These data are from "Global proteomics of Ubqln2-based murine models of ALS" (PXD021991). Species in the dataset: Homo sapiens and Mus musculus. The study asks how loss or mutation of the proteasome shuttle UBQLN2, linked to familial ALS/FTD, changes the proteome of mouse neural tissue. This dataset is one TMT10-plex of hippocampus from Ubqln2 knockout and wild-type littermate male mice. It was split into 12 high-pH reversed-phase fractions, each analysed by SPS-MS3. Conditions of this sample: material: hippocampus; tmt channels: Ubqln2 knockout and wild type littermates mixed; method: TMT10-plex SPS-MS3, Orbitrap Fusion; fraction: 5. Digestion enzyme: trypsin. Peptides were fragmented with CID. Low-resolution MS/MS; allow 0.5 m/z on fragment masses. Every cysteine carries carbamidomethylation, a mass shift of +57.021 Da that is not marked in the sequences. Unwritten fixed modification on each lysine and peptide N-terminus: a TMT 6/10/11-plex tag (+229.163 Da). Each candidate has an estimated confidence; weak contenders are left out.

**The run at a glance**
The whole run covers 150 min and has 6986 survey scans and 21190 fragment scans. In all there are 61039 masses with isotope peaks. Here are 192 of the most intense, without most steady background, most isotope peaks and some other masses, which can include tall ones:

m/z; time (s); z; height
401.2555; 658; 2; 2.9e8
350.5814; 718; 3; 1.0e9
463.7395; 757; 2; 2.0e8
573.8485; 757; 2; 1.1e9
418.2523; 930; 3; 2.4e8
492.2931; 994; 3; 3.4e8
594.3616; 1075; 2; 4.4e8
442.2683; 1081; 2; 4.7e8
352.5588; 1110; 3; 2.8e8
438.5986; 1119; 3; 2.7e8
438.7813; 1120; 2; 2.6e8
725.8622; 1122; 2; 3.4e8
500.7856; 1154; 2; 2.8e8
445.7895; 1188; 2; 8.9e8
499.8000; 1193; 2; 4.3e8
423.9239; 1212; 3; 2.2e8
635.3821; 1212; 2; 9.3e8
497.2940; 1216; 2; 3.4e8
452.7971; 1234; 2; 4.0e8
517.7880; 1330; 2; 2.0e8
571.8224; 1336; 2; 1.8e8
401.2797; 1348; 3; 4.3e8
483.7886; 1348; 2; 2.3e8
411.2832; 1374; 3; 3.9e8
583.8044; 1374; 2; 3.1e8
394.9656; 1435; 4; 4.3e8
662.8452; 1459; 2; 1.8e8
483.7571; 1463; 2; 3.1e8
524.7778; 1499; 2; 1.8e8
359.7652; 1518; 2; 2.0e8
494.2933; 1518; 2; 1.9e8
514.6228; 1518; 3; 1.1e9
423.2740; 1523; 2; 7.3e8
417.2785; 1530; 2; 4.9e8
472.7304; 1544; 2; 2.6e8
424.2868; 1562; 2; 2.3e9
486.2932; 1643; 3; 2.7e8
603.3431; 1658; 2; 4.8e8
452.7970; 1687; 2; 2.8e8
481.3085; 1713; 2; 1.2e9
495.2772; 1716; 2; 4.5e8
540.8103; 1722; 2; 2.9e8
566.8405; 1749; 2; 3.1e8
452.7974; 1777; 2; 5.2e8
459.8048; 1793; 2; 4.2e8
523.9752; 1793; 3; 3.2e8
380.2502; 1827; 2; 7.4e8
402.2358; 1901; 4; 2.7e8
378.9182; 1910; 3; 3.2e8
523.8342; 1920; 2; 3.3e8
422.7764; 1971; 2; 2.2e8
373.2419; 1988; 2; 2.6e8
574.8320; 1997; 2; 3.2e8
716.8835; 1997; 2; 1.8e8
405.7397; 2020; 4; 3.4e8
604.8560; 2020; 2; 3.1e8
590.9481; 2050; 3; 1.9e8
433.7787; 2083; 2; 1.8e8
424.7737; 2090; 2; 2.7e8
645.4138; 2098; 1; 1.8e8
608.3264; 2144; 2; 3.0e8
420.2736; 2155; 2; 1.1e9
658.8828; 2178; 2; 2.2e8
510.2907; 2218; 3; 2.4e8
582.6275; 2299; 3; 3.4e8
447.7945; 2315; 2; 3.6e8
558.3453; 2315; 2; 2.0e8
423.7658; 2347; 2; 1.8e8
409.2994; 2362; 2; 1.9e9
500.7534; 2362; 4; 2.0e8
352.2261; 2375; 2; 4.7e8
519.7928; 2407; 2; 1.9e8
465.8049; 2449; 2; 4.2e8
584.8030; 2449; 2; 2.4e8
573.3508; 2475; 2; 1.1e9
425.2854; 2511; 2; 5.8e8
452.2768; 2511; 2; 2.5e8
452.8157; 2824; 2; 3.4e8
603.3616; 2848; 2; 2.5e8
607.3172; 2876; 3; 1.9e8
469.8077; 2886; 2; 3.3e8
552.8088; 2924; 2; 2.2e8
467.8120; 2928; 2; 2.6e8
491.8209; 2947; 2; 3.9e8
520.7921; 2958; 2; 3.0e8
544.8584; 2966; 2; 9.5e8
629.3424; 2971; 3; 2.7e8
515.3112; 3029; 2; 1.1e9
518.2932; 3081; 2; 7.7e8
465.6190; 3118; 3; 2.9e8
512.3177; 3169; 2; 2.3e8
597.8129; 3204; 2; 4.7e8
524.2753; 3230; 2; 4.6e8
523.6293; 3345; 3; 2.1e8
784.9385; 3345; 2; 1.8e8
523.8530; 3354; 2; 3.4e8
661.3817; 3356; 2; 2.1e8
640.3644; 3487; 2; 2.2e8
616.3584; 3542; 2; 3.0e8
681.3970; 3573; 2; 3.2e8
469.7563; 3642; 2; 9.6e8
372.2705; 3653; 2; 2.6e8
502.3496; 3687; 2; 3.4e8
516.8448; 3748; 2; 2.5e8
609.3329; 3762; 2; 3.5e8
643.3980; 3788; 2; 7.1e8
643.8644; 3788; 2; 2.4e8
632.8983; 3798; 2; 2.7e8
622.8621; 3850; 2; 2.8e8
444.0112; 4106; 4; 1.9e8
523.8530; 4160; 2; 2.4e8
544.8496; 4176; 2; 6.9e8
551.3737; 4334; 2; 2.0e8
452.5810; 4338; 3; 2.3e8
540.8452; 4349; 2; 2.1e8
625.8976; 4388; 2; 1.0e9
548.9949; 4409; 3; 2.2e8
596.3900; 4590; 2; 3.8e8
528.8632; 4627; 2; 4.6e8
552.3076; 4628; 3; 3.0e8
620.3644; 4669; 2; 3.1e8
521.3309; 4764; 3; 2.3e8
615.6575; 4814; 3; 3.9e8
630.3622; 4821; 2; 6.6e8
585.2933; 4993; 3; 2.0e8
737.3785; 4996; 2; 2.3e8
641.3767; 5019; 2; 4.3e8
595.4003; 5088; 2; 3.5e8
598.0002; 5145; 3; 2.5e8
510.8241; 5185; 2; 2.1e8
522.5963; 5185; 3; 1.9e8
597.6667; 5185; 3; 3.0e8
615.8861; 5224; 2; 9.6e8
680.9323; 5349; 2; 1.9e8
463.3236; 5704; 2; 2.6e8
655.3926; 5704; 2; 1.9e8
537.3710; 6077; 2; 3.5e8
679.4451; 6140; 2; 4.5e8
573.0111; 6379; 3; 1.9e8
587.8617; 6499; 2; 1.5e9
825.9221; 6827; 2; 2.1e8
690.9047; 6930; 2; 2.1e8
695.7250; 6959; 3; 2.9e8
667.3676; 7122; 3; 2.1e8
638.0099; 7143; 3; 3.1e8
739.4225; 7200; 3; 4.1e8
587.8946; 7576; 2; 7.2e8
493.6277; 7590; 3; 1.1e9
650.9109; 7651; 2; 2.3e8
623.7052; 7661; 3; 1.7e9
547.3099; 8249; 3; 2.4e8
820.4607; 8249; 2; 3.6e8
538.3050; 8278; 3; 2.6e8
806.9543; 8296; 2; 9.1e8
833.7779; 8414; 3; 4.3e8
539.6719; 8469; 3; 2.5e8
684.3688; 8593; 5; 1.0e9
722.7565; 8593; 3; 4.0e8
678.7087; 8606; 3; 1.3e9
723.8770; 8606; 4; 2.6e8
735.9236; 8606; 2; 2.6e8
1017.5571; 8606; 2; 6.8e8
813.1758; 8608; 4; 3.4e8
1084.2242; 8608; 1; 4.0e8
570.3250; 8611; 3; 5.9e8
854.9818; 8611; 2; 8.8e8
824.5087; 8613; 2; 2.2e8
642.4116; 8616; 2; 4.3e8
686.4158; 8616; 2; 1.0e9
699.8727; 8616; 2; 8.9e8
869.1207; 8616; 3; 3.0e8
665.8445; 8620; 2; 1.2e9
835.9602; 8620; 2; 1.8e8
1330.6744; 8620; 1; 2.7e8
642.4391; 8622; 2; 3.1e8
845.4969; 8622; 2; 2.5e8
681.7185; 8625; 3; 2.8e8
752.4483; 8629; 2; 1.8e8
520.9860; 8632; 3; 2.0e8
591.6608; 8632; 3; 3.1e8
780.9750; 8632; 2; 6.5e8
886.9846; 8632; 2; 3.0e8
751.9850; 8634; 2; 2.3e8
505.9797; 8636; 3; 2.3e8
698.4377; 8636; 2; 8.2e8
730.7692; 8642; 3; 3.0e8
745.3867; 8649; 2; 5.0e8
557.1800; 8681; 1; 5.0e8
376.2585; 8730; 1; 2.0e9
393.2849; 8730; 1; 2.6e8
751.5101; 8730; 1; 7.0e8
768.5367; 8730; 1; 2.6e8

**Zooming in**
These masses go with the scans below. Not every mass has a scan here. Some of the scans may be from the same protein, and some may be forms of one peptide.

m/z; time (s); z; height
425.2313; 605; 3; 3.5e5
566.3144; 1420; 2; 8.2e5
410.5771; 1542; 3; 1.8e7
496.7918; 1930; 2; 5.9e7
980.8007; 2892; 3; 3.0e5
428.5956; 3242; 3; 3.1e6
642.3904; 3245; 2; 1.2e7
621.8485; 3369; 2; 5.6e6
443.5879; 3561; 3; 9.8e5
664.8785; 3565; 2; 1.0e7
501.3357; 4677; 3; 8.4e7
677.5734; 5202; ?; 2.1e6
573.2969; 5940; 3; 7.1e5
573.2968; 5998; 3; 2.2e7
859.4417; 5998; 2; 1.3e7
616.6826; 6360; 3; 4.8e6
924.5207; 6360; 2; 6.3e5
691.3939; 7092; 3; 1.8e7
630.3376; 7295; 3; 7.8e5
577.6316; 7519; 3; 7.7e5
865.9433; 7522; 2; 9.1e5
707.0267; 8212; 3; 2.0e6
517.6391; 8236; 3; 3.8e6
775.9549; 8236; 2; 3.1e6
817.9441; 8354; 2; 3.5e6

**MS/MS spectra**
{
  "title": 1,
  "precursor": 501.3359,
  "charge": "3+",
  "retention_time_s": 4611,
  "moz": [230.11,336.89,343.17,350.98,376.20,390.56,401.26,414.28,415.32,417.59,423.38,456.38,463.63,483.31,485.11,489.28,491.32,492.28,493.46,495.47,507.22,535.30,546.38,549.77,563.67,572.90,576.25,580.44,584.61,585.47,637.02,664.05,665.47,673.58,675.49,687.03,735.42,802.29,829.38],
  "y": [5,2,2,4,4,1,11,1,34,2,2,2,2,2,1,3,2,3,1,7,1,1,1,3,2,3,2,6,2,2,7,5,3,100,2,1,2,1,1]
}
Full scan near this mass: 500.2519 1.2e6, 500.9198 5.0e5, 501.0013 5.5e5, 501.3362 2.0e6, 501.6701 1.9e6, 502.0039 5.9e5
Best candidate: LKEPSIK (toss-up, 55%) / LKEPSLK (toss-up, 40%)
These differ only by I and L, which have the same mass.
Marked peaks, taking the likeliest candidate:
343.17: b1
376.20: y1
401.26: y5++
415.32: b3++
489.28: y2
495.47: parent-H2O+++
580.44: y6++
673.58: y4

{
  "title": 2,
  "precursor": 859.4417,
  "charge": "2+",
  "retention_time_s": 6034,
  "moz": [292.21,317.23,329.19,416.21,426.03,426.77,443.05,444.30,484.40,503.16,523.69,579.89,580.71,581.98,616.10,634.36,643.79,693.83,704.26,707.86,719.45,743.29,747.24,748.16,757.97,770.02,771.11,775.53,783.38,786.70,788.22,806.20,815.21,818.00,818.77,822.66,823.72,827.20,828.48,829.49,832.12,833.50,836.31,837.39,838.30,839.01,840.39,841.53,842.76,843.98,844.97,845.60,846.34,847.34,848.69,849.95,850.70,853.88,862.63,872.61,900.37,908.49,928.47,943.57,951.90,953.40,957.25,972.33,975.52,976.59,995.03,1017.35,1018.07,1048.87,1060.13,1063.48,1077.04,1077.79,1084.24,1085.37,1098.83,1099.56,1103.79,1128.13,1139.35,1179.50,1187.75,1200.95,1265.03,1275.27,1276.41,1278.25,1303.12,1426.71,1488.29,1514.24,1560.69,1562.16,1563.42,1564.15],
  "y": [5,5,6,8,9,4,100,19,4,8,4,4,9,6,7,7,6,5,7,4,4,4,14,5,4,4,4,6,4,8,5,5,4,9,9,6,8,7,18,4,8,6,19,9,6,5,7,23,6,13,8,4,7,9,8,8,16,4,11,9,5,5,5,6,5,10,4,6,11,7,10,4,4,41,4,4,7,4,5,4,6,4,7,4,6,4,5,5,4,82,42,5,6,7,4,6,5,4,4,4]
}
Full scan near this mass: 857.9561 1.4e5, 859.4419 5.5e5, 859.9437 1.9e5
Best candidate: SVSMLDLQGDGPGGR (near certain, 99%)
Marked peaks:
317.23: b1
416.21: b2
426.03: y5-NH3
443.05: y5
503.16: b3
616.10: b4-H2O
634.36: b4
743.29: y8
747.24: b5
748.16: b5 isotope
953.40: y10-H2O
975.52: b7
976.59: b7 isotope
1275.27: b10
1276.41: b10 isotope

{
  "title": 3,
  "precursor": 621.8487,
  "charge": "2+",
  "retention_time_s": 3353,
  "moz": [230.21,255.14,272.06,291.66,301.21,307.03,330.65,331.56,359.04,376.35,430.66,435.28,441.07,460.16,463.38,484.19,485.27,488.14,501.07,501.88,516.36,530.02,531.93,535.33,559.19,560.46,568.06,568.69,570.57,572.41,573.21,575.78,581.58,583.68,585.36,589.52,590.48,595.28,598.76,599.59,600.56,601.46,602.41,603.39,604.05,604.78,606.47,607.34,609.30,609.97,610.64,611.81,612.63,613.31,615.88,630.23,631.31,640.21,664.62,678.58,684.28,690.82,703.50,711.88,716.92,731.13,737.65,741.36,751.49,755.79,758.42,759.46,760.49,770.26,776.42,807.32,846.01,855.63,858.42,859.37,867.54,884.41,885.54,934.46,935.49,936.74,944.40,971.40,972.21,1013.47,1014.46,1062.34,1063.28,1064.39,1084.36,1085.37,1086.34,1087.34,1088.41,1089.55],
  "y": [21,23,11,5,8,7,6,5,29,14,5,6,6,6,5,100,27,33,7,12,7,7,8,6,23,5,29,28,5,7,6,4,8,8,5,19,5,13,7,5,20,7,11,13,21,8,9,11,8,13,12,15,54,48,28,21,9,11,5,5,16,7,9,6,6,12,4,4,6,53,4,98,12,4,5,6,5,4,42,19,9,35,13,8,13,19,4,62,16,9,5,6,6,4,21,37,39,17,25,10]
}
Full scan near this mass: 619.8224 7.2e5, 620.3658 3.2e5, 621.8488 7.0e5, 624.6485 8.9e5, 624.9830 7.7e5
Best candidate: EEAAEVLPR (near certain, 99%)
Marked peaks:
272.06: y2
359.04: b1
460.16: a2
484.19: y4
485.27: y4 isotope
488.14: b2
559.19: b3
595.28: y5-H2O
612.63: parent-H2O++
613.31: y5
630.23: b4
631.31: b4 isotope
684.28: y6
741.36: b5-H2O
759.46: b5
760.49: b5 isotope
858.42: b6
859.37: b6 isotope
884.41: y8
885.54: y8 isotope
971.40: b7
972.21: b7 isotope

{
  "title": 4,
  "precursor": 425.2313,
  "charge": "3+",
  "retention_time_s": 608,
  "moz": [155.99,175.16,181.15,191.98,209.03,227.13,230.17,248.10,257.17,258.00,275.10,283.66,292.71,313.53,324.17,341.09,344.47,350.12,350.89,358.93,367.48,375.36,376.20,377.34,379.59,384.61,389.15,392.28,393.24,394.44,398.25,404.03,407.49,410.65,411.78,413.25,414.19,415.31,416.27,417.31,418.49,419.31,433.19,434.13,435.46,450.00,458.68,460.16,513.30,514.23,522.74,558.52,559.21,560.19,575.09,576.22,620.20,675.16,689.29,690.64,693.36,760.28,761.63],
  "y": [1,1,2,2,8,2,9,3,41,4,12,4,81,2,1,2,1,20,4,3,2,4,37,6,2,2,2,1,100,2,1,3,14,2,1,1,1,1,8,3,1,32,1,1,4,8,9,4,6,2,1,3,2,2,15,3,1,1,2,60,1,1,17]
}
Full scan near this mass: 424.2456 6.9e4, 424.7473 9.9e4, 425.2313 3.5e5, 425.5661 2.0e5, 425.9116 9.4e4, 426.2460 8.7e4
Best candidate: TEDDAHK (near certain, 98%)
Marked peaks:
257.17: y2++
292.71: y3++
350.12: y4++
376.20: y1
377.34: y1 isotope
407.49: y5++
419.31: parent-H2O+++
460.16: b2
513.30: y2
514.23: y2 isotope
575.09: b3
576.22: b3 isotope

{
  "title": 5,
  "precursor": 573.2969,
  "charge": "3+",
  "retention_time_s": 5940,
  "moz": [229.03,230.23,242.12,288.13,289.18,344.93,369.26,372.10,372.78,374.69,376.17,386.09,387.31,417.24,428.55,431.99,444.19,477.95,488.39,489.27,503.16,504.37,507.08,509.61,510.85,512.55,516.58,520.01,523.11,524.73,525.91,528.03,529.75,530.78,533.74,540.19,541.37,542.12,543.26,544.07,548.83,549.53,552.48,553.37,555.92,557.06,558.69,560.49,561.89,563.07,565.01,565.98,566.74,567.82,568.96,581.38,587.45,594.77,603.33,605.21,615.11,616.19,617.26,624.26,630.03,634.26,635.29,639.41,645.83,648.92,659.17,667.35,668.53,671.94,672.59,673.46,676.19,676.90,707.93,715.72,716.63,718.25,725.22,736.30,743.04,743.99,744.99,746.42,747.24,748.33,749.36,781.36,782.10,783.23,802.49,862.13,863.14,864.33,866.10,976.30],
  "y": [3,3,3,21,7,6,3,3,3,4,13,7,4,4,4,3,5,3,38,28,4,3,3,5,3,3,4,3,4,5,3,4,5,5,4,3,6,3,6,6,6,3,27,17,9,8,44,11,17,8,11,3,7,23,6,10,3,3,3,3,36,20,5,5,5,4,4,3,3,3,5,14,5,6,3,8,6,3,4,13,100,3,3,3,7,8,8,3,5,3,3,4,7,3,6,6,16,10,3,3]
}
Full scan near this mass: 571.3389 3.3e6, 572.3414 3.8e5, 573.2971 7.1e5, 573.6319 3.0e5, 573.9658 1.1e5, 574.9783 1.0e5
Best candidate: SVSMLDLQGDGPGGR (near certain, 98%)
Marked peaks:
488.39: b7++
552.48: b8++
615.11: y7
634.26: b4
715.72: b12++
743.99: b13++

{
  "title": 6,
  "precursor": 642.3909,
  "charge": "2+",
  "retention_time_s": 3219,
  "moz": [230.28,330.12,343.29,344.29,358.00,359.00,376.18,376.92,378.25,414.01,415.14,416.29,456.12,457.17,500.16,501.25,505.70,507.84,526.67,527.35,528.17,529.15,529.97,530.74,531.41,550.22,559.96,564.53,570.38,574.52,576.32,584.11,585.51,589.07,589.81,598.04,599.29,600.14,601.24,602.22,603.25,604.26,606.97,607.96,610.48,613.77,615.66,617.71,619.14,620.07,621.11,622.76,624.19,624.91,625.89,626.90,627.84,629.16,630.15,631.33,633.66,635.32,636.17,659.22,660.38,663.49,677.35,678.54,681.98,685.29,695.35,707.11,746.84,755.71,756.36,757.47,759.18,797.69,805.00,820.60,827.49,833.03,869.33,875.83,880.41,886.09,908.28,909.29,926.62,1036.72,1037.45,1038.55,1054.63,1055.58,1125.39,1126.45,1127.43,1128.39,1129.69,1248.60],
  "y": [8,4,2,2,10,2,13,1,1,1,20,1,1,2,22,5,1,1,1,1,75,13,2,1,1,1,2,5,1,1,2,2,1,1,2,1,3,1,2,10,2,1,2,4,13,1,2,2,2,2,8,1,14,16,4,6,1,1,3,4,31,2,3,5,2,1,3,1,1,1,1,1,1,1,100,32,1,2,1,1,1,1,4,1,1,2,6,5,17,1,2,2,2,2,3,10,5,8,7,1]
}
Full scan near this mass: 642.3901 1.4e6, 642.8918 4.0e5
Best candidate: QGLPGPEK (near certain, 99%)
Marked peaks:
358.00: b1
359.00: b1 isotope
376.18: y1
415.14: b2
416.29: b2 isotope
500.16: a3
528.17: b3
529.15: b3 isotope
602.22: y3
603.25: y3 isotope
633.66: parent-H2O++
659.22: y4
660.38: y4 isotope
756.36: y5
757.47: y5 isotope
869.33: y6
926.62: y7

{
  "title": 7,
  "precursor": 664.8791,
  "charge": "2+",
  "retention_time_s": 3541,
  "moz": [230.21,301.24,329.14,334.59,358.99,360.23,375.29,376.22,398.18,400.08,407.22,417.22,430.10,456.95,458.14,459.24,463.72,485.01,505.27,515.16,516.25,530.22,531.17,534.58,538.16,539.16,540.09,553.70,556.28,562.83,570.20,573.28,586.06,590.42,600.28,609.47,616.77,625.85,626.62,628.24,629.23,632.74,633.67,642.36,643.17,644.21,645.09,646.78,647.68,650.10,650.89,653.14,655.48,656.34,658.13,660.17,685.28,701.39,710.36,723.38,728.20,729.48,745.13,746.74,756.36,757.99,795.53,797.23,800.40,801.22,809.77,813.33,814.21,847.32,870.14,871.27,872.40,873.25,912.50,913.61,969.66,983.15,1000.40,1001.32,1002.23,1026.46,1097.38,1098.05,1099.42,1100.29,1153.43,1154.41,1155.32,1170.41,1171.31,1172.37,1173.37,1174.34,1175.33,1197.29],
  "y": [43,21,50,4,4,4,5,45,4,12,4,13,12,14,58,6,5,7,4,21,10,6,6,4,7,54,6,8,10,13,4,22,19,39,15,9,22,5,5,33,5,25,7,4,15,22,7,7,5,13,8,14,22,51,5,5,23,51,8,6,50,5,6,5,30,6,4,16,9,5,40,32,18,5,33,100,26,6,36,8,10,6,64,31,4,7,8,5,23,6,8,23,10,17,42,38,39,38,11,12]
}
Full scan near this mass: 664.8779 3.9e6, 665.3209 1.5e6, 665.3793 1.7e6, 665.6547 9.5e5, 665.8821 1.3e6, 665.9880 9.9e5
Best candidate: VEGLGAGVGGAGR (near certain, 99%)
Marked peaks:
301.24: a1
329.14: b1
360.23: y4
400.08: y5-NH3
417.22: y5
430.10: a2
458.14: b2
459.24: b2 isotope
515.16: b3
573.28: y7
600.28: a4
628.24: b4
629.23: b4 isotope
644.21: y8
645.09: y8 isotope
685.28: b5
701.39: y9
756.36: b6
813.33: b7
814.21: b7 isotope
871.27: y11
872.40: y11 isotope
912.50: b8
913.61: b8 isotope
1000.40: y12
1001.32: y12 isotope
1026.46: b10
1097.38: b11
1154.41: b12
1155.32: b12 isotope

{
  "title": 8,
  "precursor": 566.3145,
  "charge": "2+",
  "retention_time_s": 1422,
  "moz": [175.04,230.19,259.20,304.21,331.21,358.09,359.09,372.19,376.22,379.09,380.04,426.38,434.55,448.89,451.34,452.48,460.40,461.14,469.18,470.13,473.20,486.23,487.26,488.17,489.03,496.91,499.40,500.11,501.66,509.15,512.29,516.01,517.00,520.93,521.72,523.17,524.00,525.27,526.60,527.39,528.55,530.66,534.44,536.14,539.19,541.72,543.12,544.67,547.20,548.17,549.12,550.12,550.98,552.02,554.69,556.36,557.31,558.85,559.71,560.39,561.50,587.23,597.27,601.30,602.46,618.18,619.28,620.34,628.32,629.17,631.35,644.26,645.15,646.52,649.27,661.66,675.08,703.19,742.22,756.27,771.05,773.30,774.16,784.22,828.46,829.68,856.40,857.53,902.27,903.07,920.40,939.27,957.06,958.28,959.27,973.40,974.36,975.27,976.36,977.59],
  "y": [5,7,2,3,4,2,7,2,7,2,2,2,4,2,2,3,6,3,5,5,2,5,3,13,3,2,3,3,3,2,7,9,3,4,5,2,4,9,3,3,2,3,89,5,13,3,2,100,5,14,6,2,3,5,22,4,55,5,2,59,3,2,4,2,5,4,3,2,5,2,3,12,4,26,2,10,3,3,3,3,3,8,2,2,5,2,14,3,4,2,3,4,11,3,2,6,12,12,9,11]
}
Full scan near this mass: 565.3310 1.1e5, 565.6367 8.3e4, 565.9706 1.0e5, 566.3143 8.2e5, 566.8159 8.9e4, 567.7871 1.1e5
Best candidate: EEGTPLTR (near certain, 98%)
Marked peaks:
175.04: y1
331.21: a1
359.09: b1
469.18: y4-NH3
486.23: y4
488.17: b2
489.03: b2 isotope
557.31: parent-H2O++
587.23: y5
644.26: y6
645.15: y6 isotope
756.27: y7-NH3
773.30: y7
774.16: y7 isotope
856.40: b6
857.53: b6 isotope

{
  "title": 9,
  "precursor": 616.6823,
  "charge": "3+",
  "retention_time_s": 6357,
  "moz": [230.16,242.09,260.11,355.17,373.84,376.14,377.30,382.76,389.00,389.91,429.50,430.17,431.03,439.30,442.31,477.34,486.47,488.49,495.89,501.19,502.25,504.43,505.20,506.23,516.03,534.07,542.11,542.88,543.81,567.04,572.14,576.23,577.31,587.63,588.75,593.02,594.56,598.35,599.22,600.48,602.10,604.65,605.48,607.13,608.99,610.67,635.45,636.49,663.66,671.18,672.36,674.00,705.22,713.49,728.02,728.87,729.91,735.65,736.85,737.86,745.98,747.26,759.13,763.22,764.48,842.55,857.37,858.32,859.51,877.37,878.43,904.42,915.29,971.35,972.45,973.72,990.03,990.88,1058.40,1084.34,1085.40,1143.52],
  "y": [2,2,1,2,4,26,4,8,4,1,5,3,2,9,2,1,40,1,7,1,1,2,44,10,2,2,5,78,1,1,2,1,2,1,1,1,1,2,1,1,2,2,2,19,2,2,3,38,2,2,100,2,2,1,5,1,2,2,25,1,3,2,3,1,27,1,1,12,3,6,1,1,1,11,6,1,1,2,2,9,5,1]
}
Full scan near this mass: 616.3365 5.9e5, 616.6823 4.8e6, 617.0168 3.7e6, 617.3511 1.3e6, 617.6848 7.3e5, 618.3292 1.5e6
Best candidate: EAASNGVLIQMEK (near certain, 99%)
Marked peaks:
376.14: y1
377.30: y1 isotope
382.76: y4++
430.17: b2
439.30: y5++
486.47: b8++
495.89: y6++
505.20: y2
506.23: y2 isotope
542.88: b9++
607.13: b10++
636.49: y3
672.36: b11++
747.26: y4-NH3
759.13: b6
764.48: y4
858.32: b7
859.51: b7 isotope
877.37: y5
878.43: y5 isotope
971.35: b8
1084.34: b9
1085.40: b9 isotope

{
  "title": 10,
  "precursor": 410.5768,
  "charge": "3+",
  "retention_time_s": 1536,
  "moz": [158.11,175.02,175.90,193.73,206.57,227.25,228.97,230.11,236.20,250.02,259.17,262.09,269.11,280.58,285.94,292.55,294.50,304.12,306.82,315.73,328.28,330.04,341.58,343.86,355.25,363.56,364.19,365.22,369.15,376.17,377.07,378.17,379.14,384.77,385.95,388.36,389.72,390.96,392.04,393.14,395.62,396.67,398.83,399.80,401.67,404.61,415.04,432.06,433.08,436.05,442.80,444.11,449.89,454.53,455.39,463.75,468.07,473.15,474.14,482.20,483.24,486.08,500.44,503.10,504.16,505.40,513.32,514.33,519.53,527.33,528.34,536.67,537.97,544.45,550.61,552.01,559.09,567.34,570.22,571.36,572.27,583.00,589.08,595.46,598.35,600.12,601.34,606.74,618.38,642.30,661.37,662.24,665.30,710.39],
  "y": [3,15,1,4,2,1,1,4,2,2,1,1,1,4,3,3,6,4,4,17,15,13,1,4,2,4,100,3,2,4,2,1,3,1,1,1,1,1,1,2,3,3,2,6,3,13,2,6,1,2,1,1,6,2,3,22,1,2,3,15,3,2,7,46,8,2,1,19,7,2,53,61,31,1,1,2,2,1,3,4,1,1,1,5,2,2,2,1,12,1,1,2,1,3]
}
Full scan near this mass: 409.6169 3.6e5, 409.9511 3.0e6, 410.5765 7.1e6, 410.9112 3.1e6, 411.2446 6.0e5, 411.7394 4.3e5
Best candidate: RLLDAQER (near certain, 99%)
Marked peaks:
175.02: y1
304.12: y2
364.19: b4++
404.61: parent-H2O+++
432.06: y3
433.08: y3 isotope
463.75: b6++
482.20: b2-NH3
483.24: b2-NH3 isotope
503.10: y4
504.16: y4 isotope
528.34: b7++
618.38: y5

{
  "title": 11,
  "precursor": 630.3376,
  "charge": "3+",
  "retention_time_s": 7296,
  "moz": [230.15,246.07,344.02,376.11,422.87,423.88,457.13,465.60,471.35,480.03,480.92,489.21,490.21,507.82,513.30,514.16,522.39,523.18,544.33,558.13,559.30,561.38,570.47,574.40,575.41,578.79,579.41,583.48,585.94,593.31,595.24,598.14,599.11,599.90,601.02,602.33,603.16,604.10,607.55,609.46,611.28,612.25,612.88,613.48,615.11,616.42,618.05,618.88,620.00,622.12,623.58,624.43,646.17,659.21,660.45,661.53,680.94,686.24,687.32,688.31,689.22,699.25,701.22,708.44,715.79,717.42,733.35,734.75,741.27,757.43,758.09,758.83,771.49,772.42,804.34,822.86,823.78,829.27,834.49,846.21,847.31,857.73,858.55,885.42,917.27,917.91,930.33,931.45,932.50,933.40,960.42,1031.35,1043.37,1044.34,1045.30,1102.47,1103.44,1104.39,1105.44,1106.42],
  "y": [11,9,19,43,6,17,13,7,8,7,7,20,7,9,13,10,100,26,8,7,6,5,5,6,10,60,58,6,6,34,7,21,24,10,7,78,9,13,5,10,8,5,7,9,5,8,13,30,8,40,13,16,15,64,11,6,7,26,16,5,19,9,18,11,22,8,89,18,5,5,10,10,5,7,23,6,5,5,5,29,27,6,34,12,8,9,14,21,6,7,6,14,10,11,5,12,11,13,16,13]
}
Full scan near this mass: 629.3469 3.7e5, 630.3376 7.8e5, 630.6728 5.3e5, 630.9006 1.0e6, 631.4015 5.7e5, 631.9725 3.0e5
Best candidate: QLQSPFILDEDQAR (near certain, 99%)
Marked peaks:
246.07: y2
423.88: y7++
471.35: b2 or y8-H2O++
480.03: y8++
489.21: y4
490.21: y4 isotope
513.30: b7-H2O++
522.39: b7++
578.79: b8++
599.11: b3
602.33: y10++
618.05: y5
624.43: parent-H2O+++
646.17: y11++
686.24: b4
733.35: y6
846.21: y7
930.33: b6
1043.37: b7

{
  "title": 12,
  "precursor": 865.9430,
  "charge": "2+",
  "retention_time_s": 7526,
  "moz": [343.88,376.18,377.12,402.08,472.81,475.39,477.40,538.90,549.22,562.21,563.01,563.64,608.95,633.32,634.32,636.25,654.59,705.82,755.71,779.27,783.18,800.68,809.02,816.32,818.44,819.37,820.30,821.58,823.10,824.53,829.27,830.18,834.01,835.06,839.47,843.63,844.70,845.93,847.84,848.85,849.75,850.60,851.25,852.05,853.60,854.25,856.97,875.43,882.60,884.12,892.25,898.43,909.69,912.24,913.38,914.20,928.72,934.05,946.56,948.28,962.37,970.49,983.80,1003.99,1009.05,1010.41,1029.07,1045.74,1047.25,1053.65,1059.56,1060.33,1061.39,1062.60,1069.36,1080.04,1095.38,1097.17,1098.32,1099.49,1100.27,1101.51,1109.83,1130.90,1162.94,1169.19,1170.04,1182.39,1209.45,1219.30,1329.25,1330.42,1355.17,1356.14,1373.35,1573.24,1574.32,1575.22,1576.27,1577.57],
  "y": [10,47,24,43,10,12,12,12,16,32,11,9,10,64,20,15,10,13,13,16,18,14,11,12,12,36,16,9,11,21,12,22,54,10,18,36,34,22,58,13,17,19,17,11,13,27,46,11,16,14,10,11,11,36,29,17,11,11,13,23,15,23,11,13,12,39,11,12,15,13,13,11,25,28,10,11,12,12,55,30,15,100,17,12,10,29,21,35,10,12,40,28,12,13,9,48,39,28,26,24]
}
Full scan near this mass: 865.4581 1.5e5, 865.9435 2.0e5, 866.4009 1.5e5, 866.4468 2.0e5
Best candidate: GDFSFEGEAWK (near certain, 99%)
Marked peaks:
376.18: y1
402.08: b2
549.22: b3
562.21: y2
633.32: y3
634.32: y3 isotope
636.25: b4
783.18: b5
819.37: y5
820.30: y5 isotope
856.97: parent-H2O++
912.24: b6
948.28: y6
1095.38: y7
1098.32: b8
1099.49: b8 isotope
1169.19: b9
1170.04: b9 isotope
1182.39: y8
1329.25: y9
1330.42: y9 isotope

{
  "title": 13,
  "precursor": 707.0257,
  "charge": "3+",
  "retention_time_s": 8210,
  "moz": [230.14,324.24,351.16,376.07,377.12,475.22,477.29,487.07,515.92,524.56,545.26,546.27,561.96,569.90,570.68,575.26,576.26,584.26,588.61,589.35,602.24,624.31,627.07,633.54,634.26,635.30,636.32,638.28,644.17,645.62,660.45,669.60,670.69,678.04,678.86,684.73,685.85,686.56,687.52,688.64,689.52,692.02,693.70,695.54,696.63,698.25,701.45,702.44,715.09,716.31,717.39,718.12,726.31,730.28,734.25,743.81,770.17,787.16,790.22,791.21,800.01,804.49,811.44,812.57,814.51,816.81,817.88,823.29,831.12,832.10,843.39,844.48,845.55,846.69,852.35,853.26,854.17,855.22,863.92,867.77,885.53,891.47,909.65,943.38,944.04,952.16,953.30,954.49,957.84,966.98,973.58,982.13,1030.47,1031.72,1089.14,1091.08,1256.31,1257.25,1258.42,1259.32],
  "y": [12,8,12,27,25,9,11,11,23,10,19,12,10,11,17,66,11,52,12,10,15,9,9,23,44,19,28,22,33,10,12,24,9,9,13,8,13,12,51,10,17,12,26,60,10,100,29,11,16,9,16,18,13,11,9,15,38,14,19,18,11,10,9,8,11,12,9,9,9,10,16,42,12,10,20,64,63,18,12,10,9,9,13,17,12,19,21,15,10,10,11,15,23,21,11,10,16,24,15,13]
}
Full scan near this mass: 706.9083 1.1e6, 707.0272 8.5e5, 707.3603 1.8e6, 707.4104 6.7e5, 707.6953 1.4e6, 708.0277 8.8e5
Best candidate: VSSVLEVSHVFCCPNR (near certain, 99%)
Marked peaks:
475.22: a3
515.92: b8++
545.26: y8++
575.26: b9-H2O++
584.26: b9++
588.61: y9++
602.24: b4
634.26: b10++
638.28: y10++
844.48: b6
845.55: b6 isotope
852.35: y14++
853.26: y6
943.38: b7
952.16: y7
1030.47: b8

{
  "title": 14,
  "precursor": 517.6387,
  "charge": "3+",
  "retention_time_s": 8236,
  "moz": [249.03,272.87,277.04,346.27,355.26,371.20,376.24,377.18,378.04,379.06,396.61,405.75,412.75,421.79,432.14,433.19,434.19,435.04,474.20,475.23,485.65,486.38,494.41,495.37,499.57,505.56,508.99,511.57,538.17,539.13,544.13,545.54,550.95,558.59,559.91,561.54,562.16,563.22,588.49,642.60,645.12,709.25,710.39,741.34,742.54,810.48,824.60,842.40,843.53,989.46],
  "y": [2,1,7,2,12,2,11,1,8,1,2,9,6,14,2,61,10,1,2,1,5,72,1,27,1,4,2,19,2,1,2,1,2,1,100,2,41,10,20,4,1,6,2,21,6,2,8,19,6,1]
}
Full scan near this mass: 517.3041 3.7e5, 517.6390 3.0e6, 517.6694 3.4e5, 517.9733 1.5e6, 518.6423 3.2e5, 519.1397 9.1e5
Best candidate: MLPAVTFEGK (near certain, 99%)
Marked peaks:
355.26: y4++
371.20: b5++
376.24: y1
377.18: y1 isotope
405.75: y5++
412.75: b6-H2O++
421.79: b6++
433.19: y2
434.19: y2 isotope
486.38: b7-H2O++
495.37: b7++
511.57: parent-H2O+++
544.13: y3-H2O
550.95: b8-H2O++
559.91: b8++
562.16: y3
563.22: y3 isotope
588.49: b9++
709.25: y4
710.39: y4 isotope
741.34: b5
742.54: b5 isotope
842.40: b6
843.53: b6 isotope

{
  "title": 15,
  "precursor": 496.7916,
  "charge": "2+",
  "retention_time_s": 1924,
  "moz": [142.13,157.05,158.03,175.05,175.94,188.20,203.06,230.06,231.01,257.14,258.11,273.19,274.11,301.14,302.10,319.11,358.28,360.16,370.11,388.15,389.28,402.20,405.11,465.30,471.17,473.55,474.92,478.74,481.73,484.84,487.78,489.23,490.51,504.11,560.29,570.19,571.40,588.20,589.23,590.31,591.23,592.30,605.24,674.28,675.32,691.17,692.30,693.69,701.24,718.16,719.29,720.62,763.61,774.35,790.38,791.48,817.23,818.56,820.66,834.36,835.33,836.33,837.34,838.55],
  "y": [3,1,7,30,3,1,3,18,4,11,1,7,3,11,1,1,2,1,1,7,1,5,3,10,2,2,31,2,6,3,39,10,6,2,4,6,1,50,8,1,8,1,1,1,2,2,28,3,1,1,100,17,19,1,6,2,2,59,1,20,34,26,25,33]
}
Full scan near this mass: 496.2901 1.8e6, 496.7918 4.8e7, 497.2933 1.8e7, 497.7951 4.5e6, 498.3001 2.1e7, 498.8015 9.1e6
Best candidate: ATSVMVR (near certain, 99%)
Marked peaks:
158.03: y1-NH3
175.05: y1
257.14: y2-NH3
273.19: a1
274.11: y2
301.14: b1
388.15: y3-NH3
389.28: y3-NH3 isotope
402.20: b2
405.11: y3
471.17: b3-H2O
487.78: parent-H2O++
489.23: b3
504.11: y4
560.29: a4
570.19: b4-H2O
588.20: b4
589.23: b4 isotope
591.23: y5
592.30: y5 isotope
692.30: y6
719.29: b5
790.38: a6
818.56: b6

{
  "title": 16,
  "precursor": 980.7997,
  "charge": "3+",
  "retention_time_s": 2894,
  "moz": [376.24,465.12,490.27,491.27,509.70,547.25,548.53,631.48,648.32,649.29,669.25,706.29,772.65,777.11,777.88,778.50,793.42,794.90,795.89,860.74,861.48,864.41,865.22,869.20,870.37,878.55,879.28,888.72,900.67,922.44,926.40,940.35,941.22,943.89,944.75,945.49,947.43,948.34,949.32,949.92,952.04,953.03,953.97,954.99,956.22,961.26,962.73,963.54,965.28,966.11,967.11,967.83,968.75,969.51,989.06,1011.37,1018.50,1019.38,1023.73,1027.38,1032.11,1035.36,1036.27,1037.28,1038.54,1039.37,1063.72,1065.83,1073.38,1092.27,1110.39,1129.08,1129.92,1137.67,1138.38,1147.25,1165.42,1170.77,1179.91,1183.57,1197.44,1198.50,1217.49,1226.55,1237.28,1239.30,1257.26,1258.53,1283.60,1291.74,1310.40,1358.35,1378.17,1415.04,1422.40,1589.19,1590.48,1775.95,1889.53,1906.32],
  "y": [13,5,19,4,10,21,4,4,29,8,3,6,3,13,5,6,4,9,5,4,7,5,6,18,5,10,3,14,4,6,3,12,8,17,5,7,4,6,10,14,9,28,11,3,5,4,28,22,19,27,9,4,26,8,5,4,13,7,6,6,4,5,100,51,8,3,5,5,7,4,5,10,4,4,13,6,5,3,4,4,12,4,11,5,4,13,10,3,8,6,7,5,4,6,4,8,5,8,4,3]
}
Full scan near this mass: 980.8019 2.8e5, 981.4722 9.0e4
Best candidate: SCTQSATAPQQEADAEASTETGNK (near certain, 98%)
Marked peaks:
376.24: y1
490.27: y2
491.27: y2 isotope
547.25: y3
648.32: y4
649.29: y4 isotope
706.29: b4
777.11: y5
864.41: b6
878.55: y6
888.72: b15++
943.89: b16-H2O++ or y16-H2O++
953.03: y16++ or b16++
965.28: y7 or b7
1018.50: y8-H2O or b8-H2O
1036.27: y8 or b8
1138.38: b20-H2O++ or b20-NH3++
1165.42: y9
1197.44: b21++
1422.40: y12

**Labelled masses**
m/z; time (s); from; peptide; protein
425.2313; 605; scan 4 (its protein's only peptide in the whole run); TEDDAHK; Rbm12 (rests on one peptide)
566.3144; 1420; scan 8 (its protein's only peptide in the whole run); EEGTPLTR; Noc2l (rests on one peptide)
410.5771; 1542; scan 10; RLLDAQER; Syngap1
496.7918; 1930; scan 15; ATSVMVR; Hdhd2
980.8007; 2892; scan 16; SCTQSATAPQQEADAEASTETGNK; Zmynd8
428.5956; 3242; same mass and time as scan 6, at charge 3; QGLPGPEK; Shank3
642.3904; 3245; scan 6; QGLPGPEK; Shank3
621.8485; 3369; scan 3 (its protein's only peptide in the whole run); EEAAEVLPR; Ptprn (rests on one peptide)
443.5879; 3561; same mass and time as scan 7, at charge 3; VEGLGAGVGGAGR; Shank3
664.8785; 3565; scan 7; VEGLGAGVGGAGR; Shank3
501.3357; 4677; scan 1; LKEPSIK (I or L uncertain); a variant or close relative of Dnm1
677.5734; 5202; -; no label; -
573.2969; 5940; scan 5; SVSMLDLQGDGPGGR; Syngap1
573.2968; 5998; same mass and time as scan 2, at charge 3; SVSMLDLQGDGPGGR; Syngap1
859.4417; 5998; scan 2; SVSMLDLQGDGPGGR; Syngap1
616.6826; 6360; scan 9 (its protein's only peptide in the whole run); EAASNGVLIQMEK; Cbln1 (rests on one peptide)
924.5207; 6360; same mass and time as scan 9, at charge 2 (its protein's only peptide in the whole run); EAASNGVLIQMEK; Cbln1 (rests on one peptide)
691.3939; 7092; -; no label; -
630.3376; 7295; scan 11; QLQSPFILDEDQAR; Uap1l1
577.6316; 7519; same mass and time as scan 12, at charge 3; GDFSFEGEAWK; Rps6ka5
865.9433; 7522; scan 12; GDFSFEGEAWK; Rps6ka5
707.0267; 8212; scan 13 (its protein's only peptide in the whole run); VSSVLEVSHVFCCPNR; Elp2 (rests on one peptide)
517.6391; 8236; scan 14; MLPAVTFEGK; Uap1l1
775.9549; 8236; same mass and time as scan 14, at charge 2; MLPAVTFEGK; Uap1l1
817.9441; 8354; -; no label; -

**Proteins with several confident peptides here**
- Scans 2, 5 and 10: 2 peptides of Ras/Rap GTPase-activating protein SynGAP (Syngap1, F6SEU4). These scans cover residues 840-854 and 1287-1294 of its 1340 residues.
- Scans 6 and 7: 2 peptides of SH3 and multiple ankyrin repeat domains protein 3 (Shank3, Q4ACU6). These scans cover residues 760-767 and 1587-1599 of its 1730 residues.
- Scans 11 and 14: 2 peptides of UDP-N-acetylhexosamine pyrophosphorylase-like protein 1 (Uap1l1, Q3TW96). These scans cover residues 201-210 and 487-500 of its 507 residues.